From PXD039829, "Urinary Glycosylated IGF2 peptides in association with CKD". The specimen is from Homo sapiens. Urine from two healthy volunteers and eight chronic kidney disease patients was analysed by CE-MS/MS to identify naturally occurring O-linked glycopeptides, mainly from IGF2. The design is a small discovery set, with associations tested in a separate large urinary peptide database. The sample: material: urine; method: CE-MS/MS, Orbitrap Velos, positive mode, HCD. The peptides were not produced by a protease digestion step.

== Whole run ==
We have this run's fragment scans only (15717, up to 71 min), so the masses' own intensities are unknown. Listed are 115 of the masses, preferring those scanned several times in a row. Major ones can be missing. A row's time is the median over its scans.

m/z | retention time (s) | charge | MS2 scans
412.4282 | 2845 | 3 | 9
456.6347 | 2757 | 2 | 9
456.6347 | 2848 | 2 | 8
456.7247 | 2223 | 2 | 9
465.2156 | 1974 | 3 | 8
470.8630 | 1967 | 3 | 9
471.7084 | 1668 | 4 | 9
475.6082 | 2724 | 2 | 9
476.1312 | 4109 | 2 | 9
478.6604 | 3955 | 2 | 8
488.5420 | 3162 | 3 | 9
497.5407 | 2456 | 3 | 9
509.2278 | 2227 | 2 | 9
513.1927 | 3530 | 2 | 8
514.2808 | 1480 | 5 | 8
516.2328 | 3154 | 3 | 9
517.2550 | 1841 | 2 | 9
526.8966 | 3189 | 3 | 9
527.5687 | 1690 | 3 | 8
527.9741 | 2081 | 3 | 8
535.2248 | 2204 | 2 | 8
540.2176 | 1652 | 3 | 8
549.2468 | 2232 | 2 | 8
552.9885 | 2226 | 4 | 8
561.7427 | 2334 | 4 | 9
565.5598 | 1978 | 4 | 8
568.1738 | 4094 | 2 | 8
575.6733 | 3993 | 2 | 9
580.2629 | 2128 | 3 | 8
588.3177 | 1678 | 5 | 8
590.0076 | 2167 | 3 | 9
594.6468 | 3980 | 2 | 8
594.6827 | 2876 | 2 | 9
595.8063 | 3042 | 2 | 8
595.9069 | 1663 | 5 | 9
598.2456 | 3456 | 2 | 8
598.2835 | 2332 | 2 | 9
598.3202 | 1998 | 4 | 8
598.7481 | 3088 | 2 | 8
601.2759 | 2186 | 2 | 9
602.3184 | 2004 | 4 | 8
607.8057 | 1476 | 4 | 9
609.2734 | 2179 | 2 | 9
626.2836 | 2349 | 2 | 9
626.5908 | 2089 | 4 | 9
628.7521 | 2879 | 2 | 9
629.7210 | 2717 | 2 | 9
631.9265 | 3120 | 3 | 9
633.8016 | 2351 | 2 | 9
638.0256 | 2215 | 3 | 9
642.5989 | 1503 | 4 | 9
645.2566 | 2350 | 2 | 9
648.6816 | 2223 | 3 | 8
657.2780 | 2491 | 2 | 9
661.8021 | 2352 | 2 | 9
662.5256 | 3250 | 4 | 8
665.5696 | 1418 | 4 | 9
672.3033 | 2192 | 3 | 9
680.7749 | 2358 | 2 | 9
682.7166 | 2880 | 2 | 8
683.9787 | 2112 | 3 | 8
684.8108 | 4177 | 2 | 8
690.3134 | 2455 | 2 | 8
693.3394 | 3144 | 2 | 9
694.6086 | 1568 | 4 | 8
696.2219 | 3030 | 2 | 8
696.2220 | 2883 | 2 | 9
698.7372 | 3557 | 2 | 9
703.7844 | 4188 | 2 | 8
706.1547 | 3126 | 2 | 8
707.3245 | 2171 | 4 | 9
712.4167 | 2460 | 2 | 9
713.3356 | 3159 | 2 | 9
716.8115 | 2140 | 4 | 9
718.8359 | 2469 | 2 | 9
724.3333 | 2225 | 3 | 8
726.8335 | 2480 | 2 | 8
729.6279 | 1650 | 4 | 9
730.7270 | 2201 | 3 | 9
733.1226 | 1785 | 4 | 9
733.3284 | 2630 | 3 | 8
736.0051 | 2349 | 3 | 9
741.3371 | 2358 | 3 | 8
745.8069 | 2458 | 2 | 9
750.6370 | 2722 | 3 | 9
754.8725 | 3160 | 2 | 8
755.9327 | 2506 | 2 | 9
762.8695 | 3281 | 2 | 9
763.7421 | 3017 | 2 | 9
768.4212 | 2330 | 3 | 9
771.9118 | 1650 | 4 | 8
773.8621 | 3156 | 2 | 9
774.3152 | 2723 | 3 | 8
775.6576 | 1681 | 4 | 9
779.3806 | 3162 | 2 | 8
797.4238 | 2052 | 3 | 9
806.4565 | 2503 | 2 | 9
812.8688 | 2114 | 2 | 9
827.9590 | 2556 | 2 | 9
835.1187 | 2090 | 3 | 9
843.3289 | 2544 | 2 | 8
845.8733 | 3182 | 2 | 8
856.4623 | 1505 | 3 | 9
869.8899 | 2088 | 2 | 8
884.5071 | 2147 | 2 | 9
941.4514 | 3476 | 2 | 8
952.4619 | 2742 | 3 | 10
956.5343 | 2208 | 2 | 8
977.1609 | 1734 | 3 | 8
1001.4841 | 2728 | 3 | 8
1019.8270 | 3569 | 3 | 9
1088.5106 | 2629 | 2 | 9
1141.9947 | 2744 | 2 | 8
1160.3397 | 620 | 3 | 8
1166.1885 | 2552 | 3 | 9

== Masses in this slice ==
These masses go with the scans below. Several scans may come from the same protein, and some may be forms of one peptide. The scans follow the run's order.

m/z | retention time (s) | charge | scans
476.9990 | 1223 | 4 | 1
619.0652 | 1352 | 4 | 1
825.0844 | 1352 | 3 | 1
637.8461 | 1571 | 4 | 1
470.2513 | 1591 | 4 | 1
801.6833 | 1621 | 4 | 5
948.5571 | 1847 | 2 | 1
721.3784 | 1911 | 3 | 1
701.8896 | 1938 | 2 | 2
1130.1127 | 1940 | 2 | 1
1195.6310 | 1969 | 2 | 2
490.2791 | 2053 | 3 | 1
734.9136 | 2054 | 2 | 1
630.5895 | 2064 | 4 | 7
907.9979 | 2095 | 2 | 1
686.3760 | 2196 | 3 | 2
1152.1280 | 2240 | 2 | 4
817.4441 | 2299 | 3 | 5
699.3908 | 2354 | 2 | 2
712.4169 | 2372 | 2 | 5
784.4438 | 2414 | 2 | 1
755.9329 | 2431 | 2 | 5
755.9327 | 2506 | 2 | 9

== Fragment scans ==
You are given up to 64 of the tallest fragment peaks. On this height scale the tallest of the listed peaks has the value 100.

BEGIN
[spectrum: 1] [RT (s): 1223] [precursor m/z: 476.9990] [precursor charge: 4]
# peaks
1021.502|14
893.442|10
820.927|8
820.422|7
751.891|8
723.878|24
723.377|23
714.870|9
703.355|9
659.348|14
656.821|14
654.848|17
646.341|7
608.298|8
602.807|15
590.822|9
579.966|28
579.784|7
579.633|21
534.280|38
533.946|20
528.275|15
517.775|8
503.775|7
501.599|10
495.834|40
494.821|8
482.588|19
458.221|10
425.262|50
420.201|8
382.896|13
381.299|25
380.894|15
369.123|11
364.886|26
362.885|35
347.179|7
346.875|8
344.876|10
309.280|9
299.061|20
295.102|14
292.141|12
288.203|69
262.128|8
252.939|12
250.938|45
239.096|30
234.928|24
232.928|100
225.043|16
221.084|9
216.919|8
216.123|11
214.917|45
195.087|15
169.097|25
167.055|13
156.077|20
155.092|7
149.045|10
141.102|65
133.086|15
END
First choice: APPGHQLHRAHYDLRH [99%]
Protein: Alpha-2-HS-glycoprotein (AHSG, P02765)
Fragment assignments: y1 156.08, y3 425.26, y5 703.36, y8²⁺ 534.28, y9²⁺ 602.81, y10²⁺ 659.35, y11²⁺ 723.38, y11³⁺ 482.59, y12³⁺ 528.28, y13²⁺ 820.42, y14³⁺ 579.63, b2 169.10, y7-H2O 893.44, y11-NH3²⁺ 714.87, a2 141.10, internal-PGH 292.14, internal-PGHQ 420.20, y14³⁺+i 579.97, y11²⁺+i 723.88, y13²⁺+i 820.93

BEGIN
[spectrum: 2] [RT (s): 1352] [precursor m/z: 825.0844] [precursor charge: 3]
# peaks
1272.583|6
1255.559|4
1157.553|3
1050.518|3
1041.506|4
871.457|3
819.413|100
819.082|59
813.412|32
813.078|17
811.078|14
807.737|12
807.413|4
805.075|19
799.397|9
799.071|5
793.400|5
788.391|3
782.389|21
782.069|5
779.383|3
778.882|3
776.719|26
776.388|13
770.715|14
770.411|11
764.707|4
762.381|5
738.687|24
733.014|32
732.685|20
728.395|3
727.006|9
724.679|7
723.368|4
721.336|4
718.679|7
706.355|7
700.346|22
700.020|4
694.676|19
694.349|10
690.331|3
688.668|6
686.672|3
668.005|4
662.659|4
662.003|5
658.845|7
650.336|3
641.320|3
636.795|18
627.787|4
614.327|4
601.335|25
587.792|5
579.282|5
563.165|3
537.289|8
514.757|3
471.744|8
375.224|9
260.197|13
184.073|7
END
First choice: EEKARREEEDAKRRAEDDLK [90%]
Protein: Troponin T, fast skeletal muscle (TNNT3, P45378)
Fragment assignments: y2 260.20, y3 375.22, y6 690.33, y10²⁺ 601.34, y11²⁺ 658.85, y12²⁺ 723.37, y19³⁺ 782.07, b5 614.33, b8²⁺ 514.76, b9 1157.55, b9²⁺ 579.28, b10 1272.58, b10²⁺ 636.80, y11-NH3²⁺ 650.34, y13-H2O²⁺ 778.88, y13-NH3²⁺ 779.38, b10-NH3 1255.56, b10-H2O²⁺ 627.79, b17-NH3²⁺ 1041.51, prec-H2O³⁺ 819.08, prec-NH3³⁺ 819.41

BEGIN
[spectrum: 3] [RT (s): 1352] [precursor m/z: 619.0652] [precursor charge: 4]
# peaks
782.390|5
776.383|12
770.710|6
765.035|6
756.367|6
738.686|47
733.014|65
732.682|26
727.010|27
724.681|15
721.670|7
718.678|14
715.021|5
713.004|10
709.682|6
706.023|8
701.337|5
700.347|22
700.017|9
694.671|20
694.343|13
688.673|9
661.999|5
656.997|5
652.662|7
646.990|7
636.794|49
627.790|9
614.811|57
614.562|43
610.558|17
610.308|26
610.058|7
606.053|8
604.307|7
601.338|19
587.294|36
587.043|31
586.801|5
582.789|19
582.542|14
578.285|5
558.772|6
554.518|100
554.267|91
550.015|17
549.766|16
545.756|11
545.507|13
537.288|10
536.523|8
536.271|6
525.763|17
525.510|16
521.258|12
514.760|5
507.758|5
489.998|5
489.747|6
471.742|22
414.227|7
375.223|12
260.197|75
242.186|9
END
The same neutral mass as scan 2, at another charge and at about the same time. Shared peaks include scan 2's b8²⁺, b10²⁺, y2, y3 and y10²⁺.
First choice: EEKARREEEDAKRRAEDDLK [90%]
Protein: Troponin T, fast skeletal muscle (TNNT3, P45378)
Fragment assignments: y2 260.20, y3 375.22, y10²⁺ 601.34, y19⁴⁺ 586.80, b8²⁺ 514.76, b10²⁺ 636.79, b16³⁺ 662.00, b17³⁺ 700.35, b18³⁺ 738.69, b19³⁺ 776.38, y2-H2O 242.19, b10-H2O²⁺ 627.79, prec-H2O⁴⁺ 614.56, prec-NH3⁴⁺ 614.81

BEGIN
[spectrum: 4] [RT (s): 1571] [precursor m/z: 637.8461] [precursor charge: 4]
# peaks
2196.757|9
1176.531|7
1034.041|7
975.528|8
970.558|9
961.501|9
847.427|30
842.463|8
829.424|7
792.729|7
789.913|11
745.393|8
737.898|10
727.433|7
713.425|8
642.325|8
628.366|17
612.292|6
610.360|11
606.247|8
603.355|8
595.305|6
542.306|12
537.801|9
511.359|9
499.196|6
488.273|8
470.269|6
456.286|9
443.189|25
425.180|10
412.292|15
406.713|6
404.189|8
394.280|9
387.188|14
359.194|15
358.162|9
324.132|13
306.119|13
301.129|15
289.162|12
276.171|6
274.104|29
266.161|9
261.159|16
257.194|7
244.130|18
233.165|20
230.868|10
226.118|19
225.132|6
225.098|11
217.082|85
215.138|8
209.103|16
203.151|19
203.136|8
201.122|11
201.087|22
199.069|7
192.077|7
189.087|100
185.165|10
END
First choice: SEGLKLVDKFLEDVKKLYHSEA [99%]
Protein: Alpha-1-antitrypsin (SERPINA1, P01009)
Fragment assignments: y4 443.19, y5 606.25, y7 847.43, y8 975.53, y9²⁺ 537.80, y13²⁺ 789.91, b2 217.08, b3 274.10, b4 387.19, b6 628.37, b7 727.43, b8 842.46, b9 970.56, b13²⁺ 737.90, y2-H2O 201.09, y4-H2O 425.18, y7-H2O 829.42, b2-H2O 199.07, b6-H2O 610.36, a2 189.09, a4 359.19, internal-HS 225.10, internal-FL-CO 233.17, internal-DK 244.13, internal-FL 261.16, internal-KF 276.17, internal-YH 301.13, internal-LED 358.16, internal-GLKL 412.29, internal-KLYH 542.31

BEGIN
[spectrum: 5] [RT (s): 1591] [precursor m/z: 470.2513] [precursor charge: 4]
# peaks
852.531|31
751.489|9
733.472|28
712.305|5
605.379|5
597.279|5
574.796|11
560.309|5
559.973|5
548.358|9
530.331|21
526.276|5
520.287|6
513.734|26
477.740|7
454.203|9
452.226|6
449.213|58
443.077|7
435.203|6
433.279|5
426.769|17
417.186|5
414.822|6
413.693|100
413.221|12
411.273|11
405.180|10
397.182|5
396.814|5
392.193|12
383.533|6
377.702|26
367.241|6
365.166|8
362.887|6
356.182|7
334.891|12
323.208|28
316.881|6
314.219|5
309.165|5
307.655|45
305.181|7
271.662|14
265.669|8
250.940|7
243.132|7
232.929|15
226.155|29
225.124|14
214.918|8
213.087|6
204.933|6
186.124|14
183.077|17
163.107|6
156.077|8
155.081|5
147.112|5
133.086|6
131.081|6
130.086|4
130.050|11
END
First choice: [Acetyl]-SAPDEGRRDPPKPKGKT [90%]
Protein: Perilipin-4 (PLIN4, Q96Q06)
Fragment assignments: y3 305.18, y4 433.28, y5 530.33, y5²⁺ 265.67, y8 852.53, y8²⁺ 426.77, y15³⁺ 559.97, b1 130.05, b9²⁺ 513.73, b2-H2O 183.08, y15³⁺+i 560.31

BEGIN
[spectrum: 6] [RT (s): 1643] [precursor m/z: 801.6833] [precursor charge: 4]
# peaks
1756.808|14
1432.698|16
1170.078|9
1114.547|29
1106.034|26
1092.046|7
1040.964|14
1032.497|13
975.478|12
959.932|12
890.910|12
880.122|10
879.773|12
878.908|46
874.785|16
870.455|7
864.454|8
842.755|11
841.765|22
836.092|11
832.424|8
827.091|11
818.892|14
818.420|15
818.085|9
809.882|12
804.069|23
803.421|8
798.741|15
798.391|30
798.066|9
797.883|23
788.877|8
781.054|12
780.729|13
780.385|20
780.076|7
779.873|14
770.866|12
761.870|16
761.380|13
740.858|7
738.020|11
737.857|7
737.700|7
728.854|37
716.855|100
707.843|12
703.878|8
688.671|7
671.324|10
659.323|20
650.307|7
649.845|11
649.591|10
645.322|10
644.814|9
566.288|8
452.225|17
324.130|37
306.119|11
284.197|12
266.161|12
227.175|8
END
First choice: unidentified

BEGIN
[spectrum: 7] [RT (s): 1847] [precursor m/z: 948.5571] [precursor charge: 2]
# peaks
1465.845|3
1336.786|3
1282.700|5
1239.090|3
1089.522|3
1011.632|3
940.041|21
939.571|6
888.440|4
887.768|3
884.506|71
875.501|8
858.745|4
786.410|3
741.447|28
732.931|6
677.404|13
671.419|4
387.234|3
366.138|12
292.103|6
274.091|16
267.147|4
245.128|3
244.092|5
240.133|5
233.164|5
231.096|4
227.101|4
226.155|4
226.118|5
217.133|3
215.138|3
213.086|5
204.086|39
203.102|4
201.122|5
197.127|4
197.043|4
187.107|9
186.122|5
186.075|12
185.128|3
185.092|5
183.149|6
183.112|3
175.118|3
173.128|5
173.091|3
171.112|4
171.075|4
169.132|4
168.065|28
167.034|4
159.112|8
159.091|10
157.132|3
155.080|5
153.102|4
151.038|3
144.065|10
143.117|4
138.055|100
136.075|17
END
First choice: SVIDQSRVLNLGPITRK [90%]
Protein: Uromodulin (UMOD, P07911)
Fragment assignments: y6 671.42, y9 1011.63, y13²⁺ 741.45, b2 187.11, b7 786.41, b12 1282.70, b16²⁺ 875.50, y3-NH3 387.23, y13-NH3²⁺ 732.93, a2 159.11, prec-NH3²⁺ 940.04

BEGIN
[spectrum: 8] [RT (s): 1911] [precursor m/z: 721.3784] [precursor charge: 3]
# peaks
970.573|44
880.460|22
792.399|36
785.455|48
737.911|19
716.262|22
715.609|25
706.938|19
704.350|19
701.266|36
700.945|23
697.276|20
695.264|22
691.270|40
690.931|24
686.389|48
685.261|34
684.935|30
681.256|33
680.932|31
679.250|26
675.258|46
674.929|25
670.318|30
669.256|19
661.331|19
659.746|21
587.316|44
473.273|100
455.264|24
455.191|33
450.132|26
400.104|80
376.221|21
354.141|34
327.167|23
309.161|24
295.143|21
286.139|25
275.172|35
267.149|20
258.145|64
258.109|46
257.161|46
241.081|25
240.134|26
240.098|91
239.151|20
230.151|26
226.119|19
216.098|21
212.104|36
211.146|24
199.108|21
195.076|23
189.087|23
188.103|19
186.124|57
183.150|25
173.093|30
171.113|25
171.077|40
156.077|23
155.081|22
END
First choice: EQNTKSPLFM[Oxidation]GKVVNPTQK [99%]
Protein: Alpha-1-antitrypsin (SERPINA1, P01009)
Fragment assignments: y2 275.17, y3 376.22, y4 473.27, y5 587.32, y6 686.39, y7 785.46, y9 970.57, y13²⁺ 737.91, b2 258.11, y2-H2O 257.16, y2-NH3 258.15, y4-H2O 455.26, b2-H2O 240.10, b2-NH3 241.08, b3-H2O 354.14, b4-H2O 455.19, b6-H2O 670.32, b8-H2O 880.46, internal-PTQ 327.17

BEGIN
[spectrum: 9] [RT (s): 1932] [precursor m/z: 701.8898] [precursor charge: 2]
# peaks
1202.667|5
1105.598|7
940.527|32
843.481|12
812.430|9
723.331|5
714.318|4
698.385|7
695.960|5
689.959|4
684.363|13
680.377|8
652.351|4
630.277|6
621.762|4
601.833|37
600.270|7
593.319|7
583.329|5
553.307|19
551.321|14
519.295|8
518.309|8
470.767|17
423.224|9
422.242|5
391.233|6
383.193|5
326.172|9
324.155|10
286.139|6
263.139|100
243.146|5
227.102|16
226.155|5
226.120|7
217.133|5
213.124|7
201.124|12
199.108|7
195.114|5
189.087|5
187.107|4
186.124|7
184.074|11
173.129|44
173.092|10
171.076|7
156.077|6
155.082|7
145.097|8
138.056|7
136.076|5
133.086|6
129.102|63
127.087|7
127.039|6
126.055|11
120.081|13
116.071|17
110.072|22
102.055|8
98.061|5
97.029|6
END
First choice: SIPPEVKFNKPF [90%]
Protein: Alpha-1-antitrypsin (SERPINA1, P01009)
Fragment assignments: y2 263.14, y3 391.23, y5 652.35, y9 1105.60, y9²⁺ 553.31, y10 1202.67, y10²⁺ 601.83, b2 201.12, y10-NH3²⁺ 593.32, a2 173.13, internal-PPE 324.16, internal-PEV 326.17, internal-PPEV 423.22, internal-KFNK 518.31, internal-PPEVK 551.32, internal-PPEVKF 698.39, imm E 102.06, imm F 120.08

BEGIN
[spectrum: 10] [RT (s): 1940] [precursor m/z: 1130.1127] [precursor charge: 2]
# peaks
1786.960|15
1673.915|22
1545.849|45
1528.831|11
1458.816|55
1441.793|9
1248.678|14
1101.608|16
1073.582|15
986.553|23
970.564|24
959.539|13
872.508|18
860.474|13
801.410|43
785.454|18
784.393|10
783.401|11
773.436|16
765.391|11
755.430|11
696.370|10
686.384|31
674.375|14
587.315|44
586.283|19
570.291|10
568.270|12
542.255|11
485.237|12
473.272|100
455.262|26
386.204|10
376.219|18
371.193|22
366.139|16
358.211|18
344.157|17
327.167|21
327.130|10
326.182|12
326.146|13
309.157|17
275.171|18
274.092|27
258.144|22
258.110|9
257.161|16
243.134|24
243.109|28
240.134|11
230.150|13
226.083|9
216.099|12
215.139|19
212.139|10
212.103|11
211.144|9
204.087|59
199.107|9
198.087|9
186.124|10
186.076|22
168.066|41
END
Against scan 8, this peptide measures about 97.10 Da heavier. Shared peaks include that scan's y2, y3, y4, y5, y6, y7 and y9.
First choice: IEQNTKSPLFMGKVVNPTQK [99%]
Protein: Alpha-1-antitrypsin (SERPINA1, P01009)
Fragment assignments: y2 275.17, y3 376.22, y4 473.27, y5 587.32, y6 686.38, y7 785.45, y9 970.56, y10 1101.61, y11 1248.68, y13 1458.82, y14 1545.85, b2 243.13, b3 371.19, b4 485.24, b5 586.28, b7 801.41, b16 1786.96, y2-H2O 257.16, y2-NH3 258.14, y3-H2O 358.21, y4-H2O 455.26, y5-NH3 570.29, y13-NH3 1441.79, y14-NH3 1528.83, b5-H2O 568.27, b6-H2O 696.37, b7-H2O 783.40, a2 215.14, internal-GK 186.12, internal-NT-H2O 198.09, internal-PT 199.11, internal-PL 211.14, internal-NP 212.10, internal-TK-H2O 212.14, internal-NT 216.10, internal-TK 230.15, internal-QN 243.11, internal-EQ 258.11, internal-PTQ-H2O 309.16, internal-QNT-H2O 326.15, internal-PTQ 327.17, internal-QNT 344.16

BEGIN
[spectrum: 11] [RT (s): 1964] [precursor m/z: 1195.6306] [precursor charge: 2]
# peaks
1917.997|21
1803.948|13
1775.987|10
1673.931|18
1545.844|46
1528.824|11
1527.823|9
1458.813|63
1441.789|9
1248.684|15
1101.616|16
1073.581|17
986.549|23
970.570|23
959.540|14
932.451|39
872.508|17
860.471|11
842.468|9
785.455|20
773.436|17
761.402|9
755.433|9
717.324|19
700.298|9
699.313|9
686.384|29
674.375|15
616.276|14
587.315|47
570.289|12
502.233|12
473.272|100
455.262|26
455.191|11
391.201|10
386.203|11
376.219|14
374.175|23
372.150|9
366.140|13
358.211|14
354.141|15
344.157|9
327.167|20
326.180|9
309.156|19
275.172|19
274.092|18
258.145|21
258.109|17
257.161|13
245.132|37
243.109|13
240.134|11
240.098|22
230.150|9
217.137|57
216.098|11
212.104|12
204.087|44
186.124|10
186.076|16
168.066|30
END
Compared with scan 10, this peptide measures about 131.04 Da heavier. Shared peaks include that scan's y5, y6, y7, y9, y10, y11, y13 and y14. Shifted by that mass: that scan's b2 to 374.18 (b3 here), b3 to 502.23 (b4 here), b4 to 616.28 (b5 here), b5 to 717.32 (b6 here), b7 to 932.45 (b8 here).
First choice: MIEQNTKSPLFMGKVVNPTQK [99%]
Protein: Alpha-1-antitrypsin (SERPINA1, P01009)
Fragment assignments: y2 275.17, y3 376.22, y4 473.27, y5 587.32, y6 686.38, y7 785.46, y9 970.57, y10 1101.62, y11 1248.68, y13 1458.81, y14 1545.84, y15 1673.93, b2 245.13, b3 374.18, b4 502.23, b5 616.28, b6 717.32, b8 932.45, b16 1803.95, b17 1918.00, y2-H2O 257.16, y2-NH3 258.15, y3-H2O 358.21, y4-H2O 455.26, y5-NH3 570.29, y13-NH3 1441.79, y14-H2O 1527.82, y14-NH3 1528.82, b6-H2O 699.31, b6-NH3 700.30, a2 217.14, internal-GK 186.12, internal-NP 212.10, internal-NT 216.10, internal-TK 230.15, internal-EQ-H2O 240.10, internal-QN 243.11, internal-EQ 258.11, internal-PTQ-H2O 309.16, internal-PTQ 327.17, internal-QNT 344.16, internal-EQN-H2O 354.14, internal-EQN 372.15

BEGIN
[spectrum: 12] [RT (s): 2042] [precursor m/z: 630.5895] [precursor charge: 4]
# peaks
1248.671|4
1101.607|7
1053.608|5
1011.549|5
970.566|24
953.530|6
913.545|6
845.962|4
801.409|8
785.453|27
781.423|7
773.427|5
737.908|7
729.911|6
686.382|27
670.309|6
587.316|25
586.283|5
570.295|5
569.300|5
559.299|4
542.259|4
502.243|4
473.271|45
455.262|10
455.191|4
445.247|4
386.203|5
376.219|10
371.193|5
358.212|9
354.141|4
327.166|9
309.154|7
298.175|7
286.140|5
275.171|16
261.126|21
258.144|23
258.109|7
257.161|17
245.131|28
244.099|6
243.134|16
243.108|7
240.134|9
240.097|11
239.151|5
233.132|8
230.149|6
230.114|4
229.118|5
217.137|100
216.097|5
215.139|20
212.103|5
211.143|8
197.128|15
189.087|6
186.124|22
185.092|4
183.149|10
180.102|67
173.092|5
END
Relative to scan 8, this peptide measures about 357.22 Da heavier. The peaks in common include that scan's y2, y3, y4, y5, y6, y7 and y9.
First choice: LM[Oxidation]IEQNTKSPLFMGKVVNPTQK [95%]
Protein: Alpha-1-antitrypsin (SERPINA1, P01009)
Fragment assignments: y2 275.17, y3 376.22, y4 473.27, y5 587.32, y6 686.38, y7 785.45, y8 913.55, y9 970.57, y10 1101.61, y11 1248.67, y13²⁺ 729.91, y14²⁺ 773.43, b2 261.13, y2-H2O 257.16, y2-NH3 258.14, y3-H2O 358.21, y3-NH3²⁺ 180.10, y4-H2O 455.26, y5-H2O 569.30, b2-CH4SO 197.13, a2 233.13, internal-PL-CO 183.15, internal-SP 185.09, internal-GK 186.12, internal-PL 211.14, internal-NP 212.10, internal-IE-CO 215.14, internal-NT 216.10, internal-TQ 230.11, internal-TK 230.15, internal-EQ-H2O 240.10, internal-QN 243.11, internal-IE 243.13, internal-EQ 258.11, internal-SPL 298.18, internal-PTQ-H2O 309.15, internal-PTQ 327.17, internal-IEQ 371.19, internal-SPLF 445.25

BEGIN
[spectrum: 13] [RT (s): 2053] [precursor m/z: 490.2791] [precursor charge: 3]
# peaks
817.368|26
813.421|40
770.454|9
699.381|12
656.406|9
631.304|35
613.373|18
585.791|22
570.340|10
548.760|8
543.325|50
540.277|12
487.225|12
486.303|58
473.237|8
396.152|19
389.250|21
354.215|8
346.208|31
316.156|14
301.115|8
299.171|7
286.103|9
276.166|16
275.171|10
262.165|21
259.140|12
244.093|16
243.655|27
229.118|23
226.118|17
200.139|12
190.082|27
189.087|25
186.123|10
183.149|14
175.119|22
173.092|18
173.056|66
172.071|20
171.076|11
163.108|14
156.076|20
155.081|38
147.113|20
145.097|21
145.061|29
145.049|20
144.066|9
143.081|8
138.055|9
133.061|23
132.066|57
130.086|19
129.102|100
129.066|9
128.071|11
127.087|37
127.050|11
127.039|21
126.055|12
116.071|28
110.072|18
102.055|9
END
First choice: DQSRVLNLGPITR [99%]
Protein: Uromodulin (UMOD, P07911)
Fragment assignments: y1 175.12, y2 276.17, y3 389.25, y4 486.30, y4²⁺ 243.66, y5 543.33, y6 656.41, y7 770.45, y11²⁺ 613.37, b2 244.09, b4 487.23, b6 699.38, b7 813.42, y2-NH3 259.14, y3-H2O²⁺ 186.12

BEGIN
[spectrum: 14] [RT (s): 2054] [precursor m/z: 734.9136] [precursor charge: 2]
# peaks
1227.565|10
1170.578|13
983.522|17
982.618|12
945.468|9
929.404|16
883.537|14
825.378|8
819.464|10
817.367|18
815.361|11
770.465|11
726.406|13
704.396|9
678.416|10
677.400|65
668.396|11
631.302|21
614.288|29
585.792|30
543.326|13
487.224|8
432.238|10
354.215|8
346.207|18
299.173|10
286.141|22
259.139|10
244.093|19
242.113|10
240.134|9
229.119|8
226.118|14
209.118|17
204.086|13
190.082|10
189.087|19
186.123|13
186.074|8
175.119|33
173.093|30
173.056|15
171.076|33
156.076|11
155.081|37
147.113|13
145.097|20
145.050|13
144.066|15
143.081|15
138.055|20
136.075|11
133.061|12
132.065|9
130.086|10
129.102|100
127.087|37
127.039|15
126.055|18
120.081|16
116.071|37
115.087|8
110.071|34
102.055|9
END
Same neutral mass as scan 13, in a different charge state and at about the same time. The peaks in common include scan 13's b2, b4, y1 and y5.
First choice: DQSRVLNLGPITR [99%]
Protein: Uromodulin (UMOD, P07911)
Fragment assignments: y1 175.12, y5 543.33, y8 883.54, y9 982.62, y12²⁺ 677.40, b2 244.09, b4 487.22, b9 983.52, y2-NH3 259.14, y12-H2O²⁺ 668.40, prec-NH3²⁺ 726.41

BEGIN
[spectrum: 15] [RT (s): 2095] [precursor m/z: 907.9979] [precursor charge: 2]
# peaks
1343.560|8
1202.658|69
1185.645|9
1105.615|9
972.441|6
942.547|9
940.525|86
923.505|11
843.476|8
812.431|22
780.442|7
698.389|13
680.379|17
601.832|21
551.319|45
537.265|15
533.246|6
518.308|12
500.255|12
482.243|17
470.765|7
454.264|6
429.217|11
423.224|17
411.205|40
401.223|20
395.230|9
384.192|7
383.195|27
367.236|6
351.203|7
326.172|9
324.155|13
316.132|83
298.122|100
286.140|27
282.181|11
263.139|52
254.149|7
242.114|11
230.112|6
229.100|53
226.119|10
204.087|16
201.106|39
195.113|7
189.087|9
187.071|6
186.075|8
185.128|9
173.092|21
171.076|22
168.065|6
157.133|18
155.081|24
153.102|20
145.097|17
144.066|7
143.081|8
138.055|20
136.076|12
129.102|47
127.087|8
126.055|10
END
Relative to scan 9, the neutral mass is about 412.22 Da heavier. Shared peaks include that scan's y2, y9, y10 and y10²⁺.
First choice: AIPMSIPPEVKFNKPF [90%]
Protein: Alpha-1-antitrypsin (SERPINA1, P01009)
Fragment assignments: y2 263.14, y6 780.44, y9 1105.62, y10 1202.66, y10²⁺ 601.83, b2 185.13, b3 282.18, b5 500.26, b5-H2O 482.24, a2 157.13

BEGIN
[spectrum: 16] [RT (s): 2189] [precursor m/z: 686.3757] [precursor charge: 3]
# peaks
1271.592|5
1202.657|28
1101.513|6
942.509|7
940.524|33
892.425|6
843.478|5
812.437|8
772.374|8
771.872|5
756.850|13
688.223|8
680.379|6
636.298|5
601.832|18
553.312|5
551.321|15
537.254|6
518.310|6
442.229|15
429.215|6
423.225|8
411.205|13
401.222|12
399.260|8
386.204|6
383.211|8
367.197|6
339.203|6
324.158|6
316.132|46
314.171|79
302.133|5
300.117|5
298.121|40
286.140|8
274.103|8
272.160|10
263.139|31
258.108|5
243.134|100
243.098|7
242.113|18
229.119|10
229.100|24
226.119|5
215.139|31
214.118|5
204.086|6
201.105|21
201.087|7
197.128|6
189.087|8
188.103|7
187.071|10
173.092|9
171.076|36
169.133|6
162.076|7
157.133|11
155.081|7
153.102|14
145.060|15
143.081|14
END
Compared with scan 15, the neutral mass is about 242.12 Da heavier. Recurring here: that scan's y2, y10 and y10²⁺.
First choice: LEAIPMSIPPEVKFNKPF [90%]
Protein: Alpha-1-antitrypsin (SERPINA1, P01009)
Fragment assignments: y2 263.14, y10 1202.66, y10²⁺ 601.83, b2 243.13, b3 314.17, a2 215.14, prec-H2O³⁺ 680.38, internal-PMS-H2O 298.12, internal-PMS 316.13, internal-PPE 324.16, internal-PPEV 423.23, internal-IPMS 429.22, internal-KFNK 518.31, internal-PPEVK 551.32

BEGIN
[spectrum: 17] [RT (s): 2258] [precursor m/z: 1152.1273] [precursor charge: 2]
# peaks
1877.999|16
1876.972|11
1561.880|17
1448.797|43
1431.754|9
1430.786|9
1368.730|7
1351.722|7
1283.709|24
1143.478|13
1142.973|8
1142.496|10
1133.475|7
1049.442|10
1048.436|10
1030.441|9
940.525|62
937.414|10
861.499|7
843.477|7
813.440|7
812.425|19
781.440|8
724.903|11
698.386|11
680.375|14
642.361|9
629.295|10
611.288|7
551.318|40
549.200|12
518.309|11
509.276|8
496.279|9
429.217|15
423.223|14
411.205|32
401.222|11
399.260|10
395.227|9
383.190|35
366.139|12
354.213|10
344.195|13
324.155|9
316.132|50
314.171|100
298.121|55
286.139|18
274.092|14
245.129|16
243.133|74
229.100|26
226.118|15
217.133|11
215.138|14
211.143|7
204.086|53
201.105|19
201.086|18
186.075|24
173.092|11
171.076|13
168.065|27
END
Against scan 16, this peptide measures about 246.13 Da heavier. Shared peaks include that scan's b2 and b3. Moved by the same mass, divided by the ion's charge: scan 16's y2 to 509.28 (y4 here), y10 to 1448.80 (y12 here), y10²⁺ to 724.90 (y12²⁺ here).
First choice: LEAIPMSIPPEVKFNKPFVF [90%]
Protein: Alpha-1-antitrypsin (SERPINA1, P01009)
Fragment assignments: y4 509.28, y11 1351.72, y12 1448.80, y12²⁺ 724.90, y13 1561.88, y13²⁺ 781.44, b2 243.13, b3 314.17, y12-H2O 1430.79, y12-NH3 1431.75, a2 215.14, internal-PMS-H2O 298.12, internal-PMS 316.13, internal-PPE 324.16, internal-PFV 344.20, internal-SIPP 395.23, internal-PPEV 423.22, internal-IPMS 429.22, internal-KFNK 518.31, internal-PPEVK 551.32, internal-PPEVKF 698.39

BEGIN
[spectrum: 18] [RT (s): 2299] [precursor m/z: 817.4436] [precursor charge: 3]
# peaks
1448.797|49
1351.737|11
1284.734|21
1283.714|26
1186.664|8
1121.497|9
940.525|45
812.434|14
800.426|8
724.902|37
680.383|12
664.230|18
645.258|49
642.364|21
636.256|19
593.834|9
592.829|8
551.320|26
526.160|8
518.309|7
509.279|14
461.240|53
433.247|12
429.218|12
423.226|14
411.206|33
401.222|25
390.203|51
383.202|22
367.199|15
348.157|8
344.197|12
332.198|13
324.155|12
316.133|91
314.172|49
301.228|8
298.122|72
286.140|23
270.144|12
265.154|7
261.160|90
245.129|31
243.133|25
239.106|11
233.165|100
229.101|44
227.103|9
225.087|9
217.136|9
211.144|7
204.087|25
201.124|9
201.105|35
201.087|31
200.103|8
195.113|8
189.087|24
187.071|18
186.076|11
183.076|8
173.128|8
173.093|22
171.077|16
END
Compared with scan 17, the neutral mass is about 147.07 Da heavier. Recurring here: that scan's y4, y11, y12 and y12²⁺. Shifted by that mass: that scan's b2 to 390.20 (b3 here), b3 to 461.24 (b4 here).
First choice: FLEAIPMSIPPEVKFNKPFVF [90%]
Protein: Alpha-1-antitrypsin (SERPINA1, P01009)
Fragment assignments: y2 265.15, y4 509.28, y11 1351.74, y12 1448.80, y12²⁺ 724.90, b2 261.16, b3 390.20, b4 461.24, a2 233.17, a4 433.25, internal-PMS-H2O 298.12, internal-LEA 314.17, internal-PMS 316.13, internal-PPE 324.16, internal-PFV 344.20, internal-PPEV 423.23, internal-IPMS 429.22, internal-KFNK 518.31, internal-PPEVK 551.32

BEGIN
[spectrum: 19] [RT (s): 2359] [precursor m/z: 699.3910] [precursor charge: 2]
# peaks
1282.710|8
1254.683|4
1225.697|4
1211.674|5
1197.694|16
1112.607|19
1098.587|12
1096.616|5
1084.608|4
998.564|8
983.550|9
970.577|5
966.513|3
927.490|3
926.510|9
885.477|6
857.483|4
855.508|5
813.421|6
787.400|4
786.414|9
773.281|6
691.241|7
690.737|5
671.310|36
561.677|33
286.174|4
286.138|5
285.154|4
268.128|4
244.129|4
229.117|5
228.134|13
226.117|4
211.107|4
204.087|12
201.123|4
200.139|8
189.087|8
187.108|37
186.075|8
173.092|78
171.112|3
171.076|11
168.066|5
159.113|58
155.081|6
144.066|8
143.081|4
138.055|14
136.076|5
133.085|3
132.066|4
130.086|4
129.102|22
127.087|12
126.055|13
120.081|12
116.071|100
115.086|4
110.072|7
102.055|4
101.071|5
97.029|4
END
Against scan 7, this peptide measures about 498.33 Da lighter. Shared peaks include scan 7's b2, b7 and b12. Shifted by that mass: that scan's y6 to 173.09 (y2 here).
First choice: SVIDQSRVLNLGP [99%]
Protein: Uromodulin (UMOD, P07911)
Fragment assignments: y1 116.07, y2 173.09, y3 286.17, y8 855.51, y10 1098.59, y11 1211.67, b2 187.11, b7 786.41, b8 885.48, b9 998.56, b10 1112.61, b11 1225.70, b12 1282.71, y2-H2O 155.08, a2 159.11, a8 857.48, a10 1084.61, a11 1197.69, internal-LG 171.11, internal-LN-CO 200.14, internal-ID-CO 201.12, internal-LN 228.13, internal-ID 229.12, internal-NLG 285.15, imm Q 101.07

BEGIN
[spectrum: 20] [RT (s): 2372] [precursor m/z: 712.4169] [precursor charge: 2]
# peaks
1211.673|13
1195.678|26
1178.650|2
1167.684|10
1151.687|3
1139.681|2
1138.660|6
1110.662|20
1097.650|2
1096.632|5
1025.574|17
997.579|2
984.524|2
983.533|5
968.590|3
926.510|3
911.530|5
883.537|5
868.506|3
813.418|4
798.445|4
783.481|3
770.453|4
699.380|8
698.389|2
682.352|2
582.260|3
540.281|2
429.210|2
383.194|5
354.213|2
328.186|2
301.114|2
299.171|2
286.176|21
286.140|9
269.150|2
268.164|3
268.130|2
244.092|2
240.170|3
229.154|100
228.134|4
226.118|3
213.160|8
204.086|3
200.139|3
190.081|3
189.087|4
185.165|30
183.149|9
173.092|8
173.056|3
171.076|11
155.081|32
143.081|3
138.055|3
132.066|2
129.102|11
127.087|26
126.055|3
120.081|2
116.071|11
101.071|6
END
First choice: VIDQSRVLNLGPI [99%]
Protein: Uromodulin (UMOD, P07911)
Fragment assignments: y2 229.15, y3 286.18, y9 968.59, y11 1211.67, b2 213.16, b3 328.19, b6 699.38, b7 798.45, b8 911.53, b9 1025.57, b10 1138.66, b11 1195.68, y3-H2O 268.16, b6-NH3 682.35, b11-NH3 1178.65, a2 185.17, a7 770.45, a8 883.54, a9 997.58, a10 1110.66, a11 1167.68, internal-GP-CO 127.09, internal-GP 155.08, internal-LN-CO 200.14, internal-LN 228.13, internal-DQ 244.09, imm Q 101.07

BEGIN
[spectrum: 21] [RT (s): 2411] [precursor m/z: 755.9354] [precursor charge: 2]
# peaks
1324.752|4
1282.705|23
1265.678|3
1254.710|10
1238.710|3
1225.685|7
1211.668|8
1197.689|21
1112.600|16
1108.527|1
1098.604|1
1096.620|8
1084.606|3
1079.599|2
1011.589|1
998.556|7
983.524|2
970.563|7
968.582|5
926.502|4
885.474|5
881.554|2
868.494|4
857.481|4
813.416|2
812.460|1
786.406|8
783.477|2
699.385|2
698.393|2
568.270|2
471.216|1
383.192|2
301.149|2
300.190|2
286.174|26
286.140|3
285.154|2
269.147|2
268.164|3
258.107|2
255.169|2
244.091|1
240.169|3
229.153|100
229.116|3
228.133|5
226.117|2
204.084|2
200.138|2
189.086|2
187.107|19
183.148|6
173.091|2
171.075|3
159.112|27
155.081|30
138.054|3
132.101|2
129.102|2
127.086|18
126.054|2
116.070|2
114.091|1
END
Compared with scan 20, this peptide measures about 87.04 Da heavier. Recurring here: scan 20's y2, y3, y9 and y11. Moved by the same mass: scan 20's b2 to 300.19 (b3 here), b6 to 786.41 (b7 here), b7 to 885.47 (b8 here), b8 to 998.56 (b9 here), b9 to 1112.60 (b10 here).
First choice: SVIDQSRVLNLGPI [99%]
Protein: Uromodulin (UMOD, P07911)
Fragment assignments: y1 132.10, y2 229.15, y3 286.17, y8 881.55, y9 968.58, y11 1211.67, y12 1324.75, b2 187.11, b3 300.19, b7 786.41, b8 885.47, b9 998.56, b10 1112.60, b11 1225.69, b12 1282.71, y1-H2O 114.09, y3-H2O 268.16, b12-NH3 1265.68, a2 159.11, a8 857.48, a9 970.56, a10 1084.61, a11 1197.69, a12 1254.71, internal-GP-CO 127.09, internal-GP 155.08, internal-LN-CO 200.14, internal-LN 228.13, internal-ID 229.12, internal-DQ 244.09, internal-NLG 285.15

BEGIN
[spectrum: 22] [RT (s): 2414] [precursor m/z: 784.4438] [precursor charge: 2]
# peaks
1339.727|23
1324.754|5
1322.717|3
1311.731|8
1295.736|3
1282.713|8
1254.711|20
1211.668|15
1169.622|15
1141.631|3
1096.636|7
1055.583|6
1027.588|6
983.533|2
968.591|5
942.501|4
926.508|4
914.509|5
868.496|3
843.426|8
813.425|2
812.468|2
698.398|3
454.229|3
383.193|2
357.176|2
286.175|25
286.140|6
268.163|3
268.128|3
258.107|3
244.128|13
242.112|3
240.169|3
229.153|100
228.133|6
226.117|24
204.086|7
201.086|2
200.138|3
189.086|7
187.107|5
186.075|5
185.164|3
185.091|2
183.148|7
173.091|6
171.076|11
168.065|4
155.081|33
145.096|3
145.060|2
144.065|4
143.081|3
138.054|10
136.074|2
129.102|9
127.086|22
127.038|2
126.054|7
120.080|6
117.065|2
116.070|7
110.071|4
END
Against scan 21, the neutral mass is about 57.02 Da heavier. Recurring here: that scan's y2, y3, y9, y11 and y12. Shifted by that mass: that scan's b2 to 244.13 (b3 here), b7 to 843.43 (b8 here), b8 to 942.50 (b9 here), b9 to 1055.58 (b10 here), b10 to 1169.62 (b11 here).
First choice: GSVIDQSRVLNLGPI [99%]
Protein: Uromodulin (UMOD, P07911)
Fragment assignments: y2 229.15, y3 286.18, y9 968.59, y10 1096.64, y11 1211.67, y12 1324.75, b2 145.06, b3 244.13, b8 843.43, b9 942.50, b10 1055.58, b11 1169.62, b12 1282.71, b13 1339.73, y3-H2O 268.16, b3-H2O 226.12, b5-H2O 454.23, a2 117.07, a10 1027.59, a11 1141.63, a12 1254.71, a13 1311.73, internal-GP-CO 127.09, internal-GP 155.08, internal-SV 187.11, internal-LN-CO 200.14, internal-LN 228.13, internal-IDQ 357.18

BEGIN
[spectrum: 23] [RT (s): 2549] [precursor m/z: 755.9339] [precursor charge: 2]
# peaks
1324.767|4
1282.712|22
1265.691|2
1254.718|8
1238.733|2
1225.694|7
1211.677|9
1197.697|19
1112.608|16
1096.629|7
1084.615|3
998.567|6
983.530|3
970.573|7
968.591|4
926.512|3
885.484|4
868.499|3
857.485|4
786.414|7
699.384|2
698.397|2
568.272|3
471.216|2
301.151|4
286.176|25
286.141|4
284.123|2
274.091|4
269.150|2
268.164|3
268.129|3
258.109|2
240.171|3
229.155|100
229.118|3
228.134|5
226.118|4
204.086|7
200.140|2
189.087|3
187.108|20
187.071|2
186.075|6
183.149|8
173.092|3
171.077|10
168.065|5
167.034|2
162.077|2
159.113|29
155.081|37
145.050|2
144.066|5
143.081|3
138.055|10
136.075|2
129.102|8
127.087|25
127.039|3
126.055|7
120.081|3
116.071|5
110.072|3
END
Same precursor as scan 21, but 2 min later. The peaks in common include that scan's b10, b11, b12, y2, y3, y9, y11 and y12.
First choice: SVIDQSRVLNLGPI [99%]
Protein: Uromodulin (UMOD, P07911)
Fragment assignments: y2 229.16, y3 286.18, y9 968.59, y11 1211.68, y12 1324.77, b2 187.11, b7 786.41, b8 885.48, b9 998.57, b10 1112.61, b11 1225.69, b12 1282.71, y3-H2O 268.16, b12-NH3 1265.69, a2 159.11, a8 857.49, a9 970.57, a10 1084.62, a11 1197.70, a12 1254.72, internal-GP-CO 127.09, internal-GP 155.08, internal-LN-CO 200.14, internal-LN 228.13, internal-ID 229.12

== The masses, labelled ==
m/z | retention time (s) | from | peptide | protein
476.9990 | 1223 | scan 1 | APPGHQLHRAHYDLRH | AHSG
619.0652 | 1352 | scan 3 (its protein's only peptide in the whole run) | EEKARREEEDAKRRAEDDLK | TNNT3 (rests on one peptide)
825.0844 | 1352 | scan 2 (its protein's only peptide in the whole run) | EEKARREEEDAKRRAEDDLK | TNNT3 (rests on one peptide)
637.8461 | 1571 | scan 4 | SEGLKLVDKFLEDVKKLYHSEA | SERPINA1
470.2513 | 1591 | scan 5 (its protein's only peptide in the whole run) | [Acetyl]-SAPDEGRRDPPKPKGKT | PLIN4 (rests on one peptide)
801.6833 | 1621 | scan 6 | not assigned | -
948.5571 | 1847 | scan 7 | SVIDQSRVLNLGPITRK | UMOD
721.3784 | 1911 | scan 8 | EQNTKSPLFM[Oxidation]GKVVNPTQK | SERPINA1
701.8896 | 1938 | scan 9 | SIPPEVKFNKPF | SERPINA1
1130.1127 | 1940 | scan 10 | IEQNTKSPLFMGKVVNPTQK | SERPINA1
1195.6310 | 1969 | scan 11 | MIEQNTKSPLFMGKVVNPTQK | SERPINA1
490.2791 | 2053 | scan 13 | DQSRVLNLGPITR | UMOD
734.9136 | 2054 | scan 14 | DQSRVLNLGPITR | UMOD
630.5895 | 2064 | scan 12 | LM[Oxidation]IEQNTKSPLFMGKVVNPTQK | SERPINA1
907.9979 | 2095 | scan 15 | AIPMSIPPEVKFNKPF | SERPINA1
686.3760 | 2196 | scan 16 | LEAIPMSIPPEVKFNKPF | SERPINA1
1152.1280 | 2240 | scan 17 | LEAIPMSIPPEVKFNKPFVF | SERPINA1
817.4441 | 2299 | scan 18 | FLEAIPMSIPPEVKFNKPFVF | SERPINA1
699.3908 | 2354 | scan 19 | SVIDQSRVLNLGP | UMOD
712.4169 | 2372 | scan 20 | VIDQSRVLNLGPI | UMOD
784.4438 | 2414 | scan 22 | GSVIDQSRVLNLGPI | UMOD
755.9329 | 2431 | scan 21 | SVIDQSRVLNLGPI | UMOD
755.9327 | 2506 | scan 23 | SVIDQSRVLNLGPI | UMOD

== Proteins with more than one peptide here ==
- Scans 4, 8, 9, 10, 11, 12, 15, 16, 17 and 18: 10 peptides of Alpha-1-antitrypsin (SERPINA1, P01009). These scans cover residues 145-166 and 376-418 of its 418 residues.
- Scans 7, 13, 14, 19, 20, 21, 22 and 23: 6 peptides of Uromodulin (UMOD, P07911). These scans cover residues 590-607 of its 640 residues.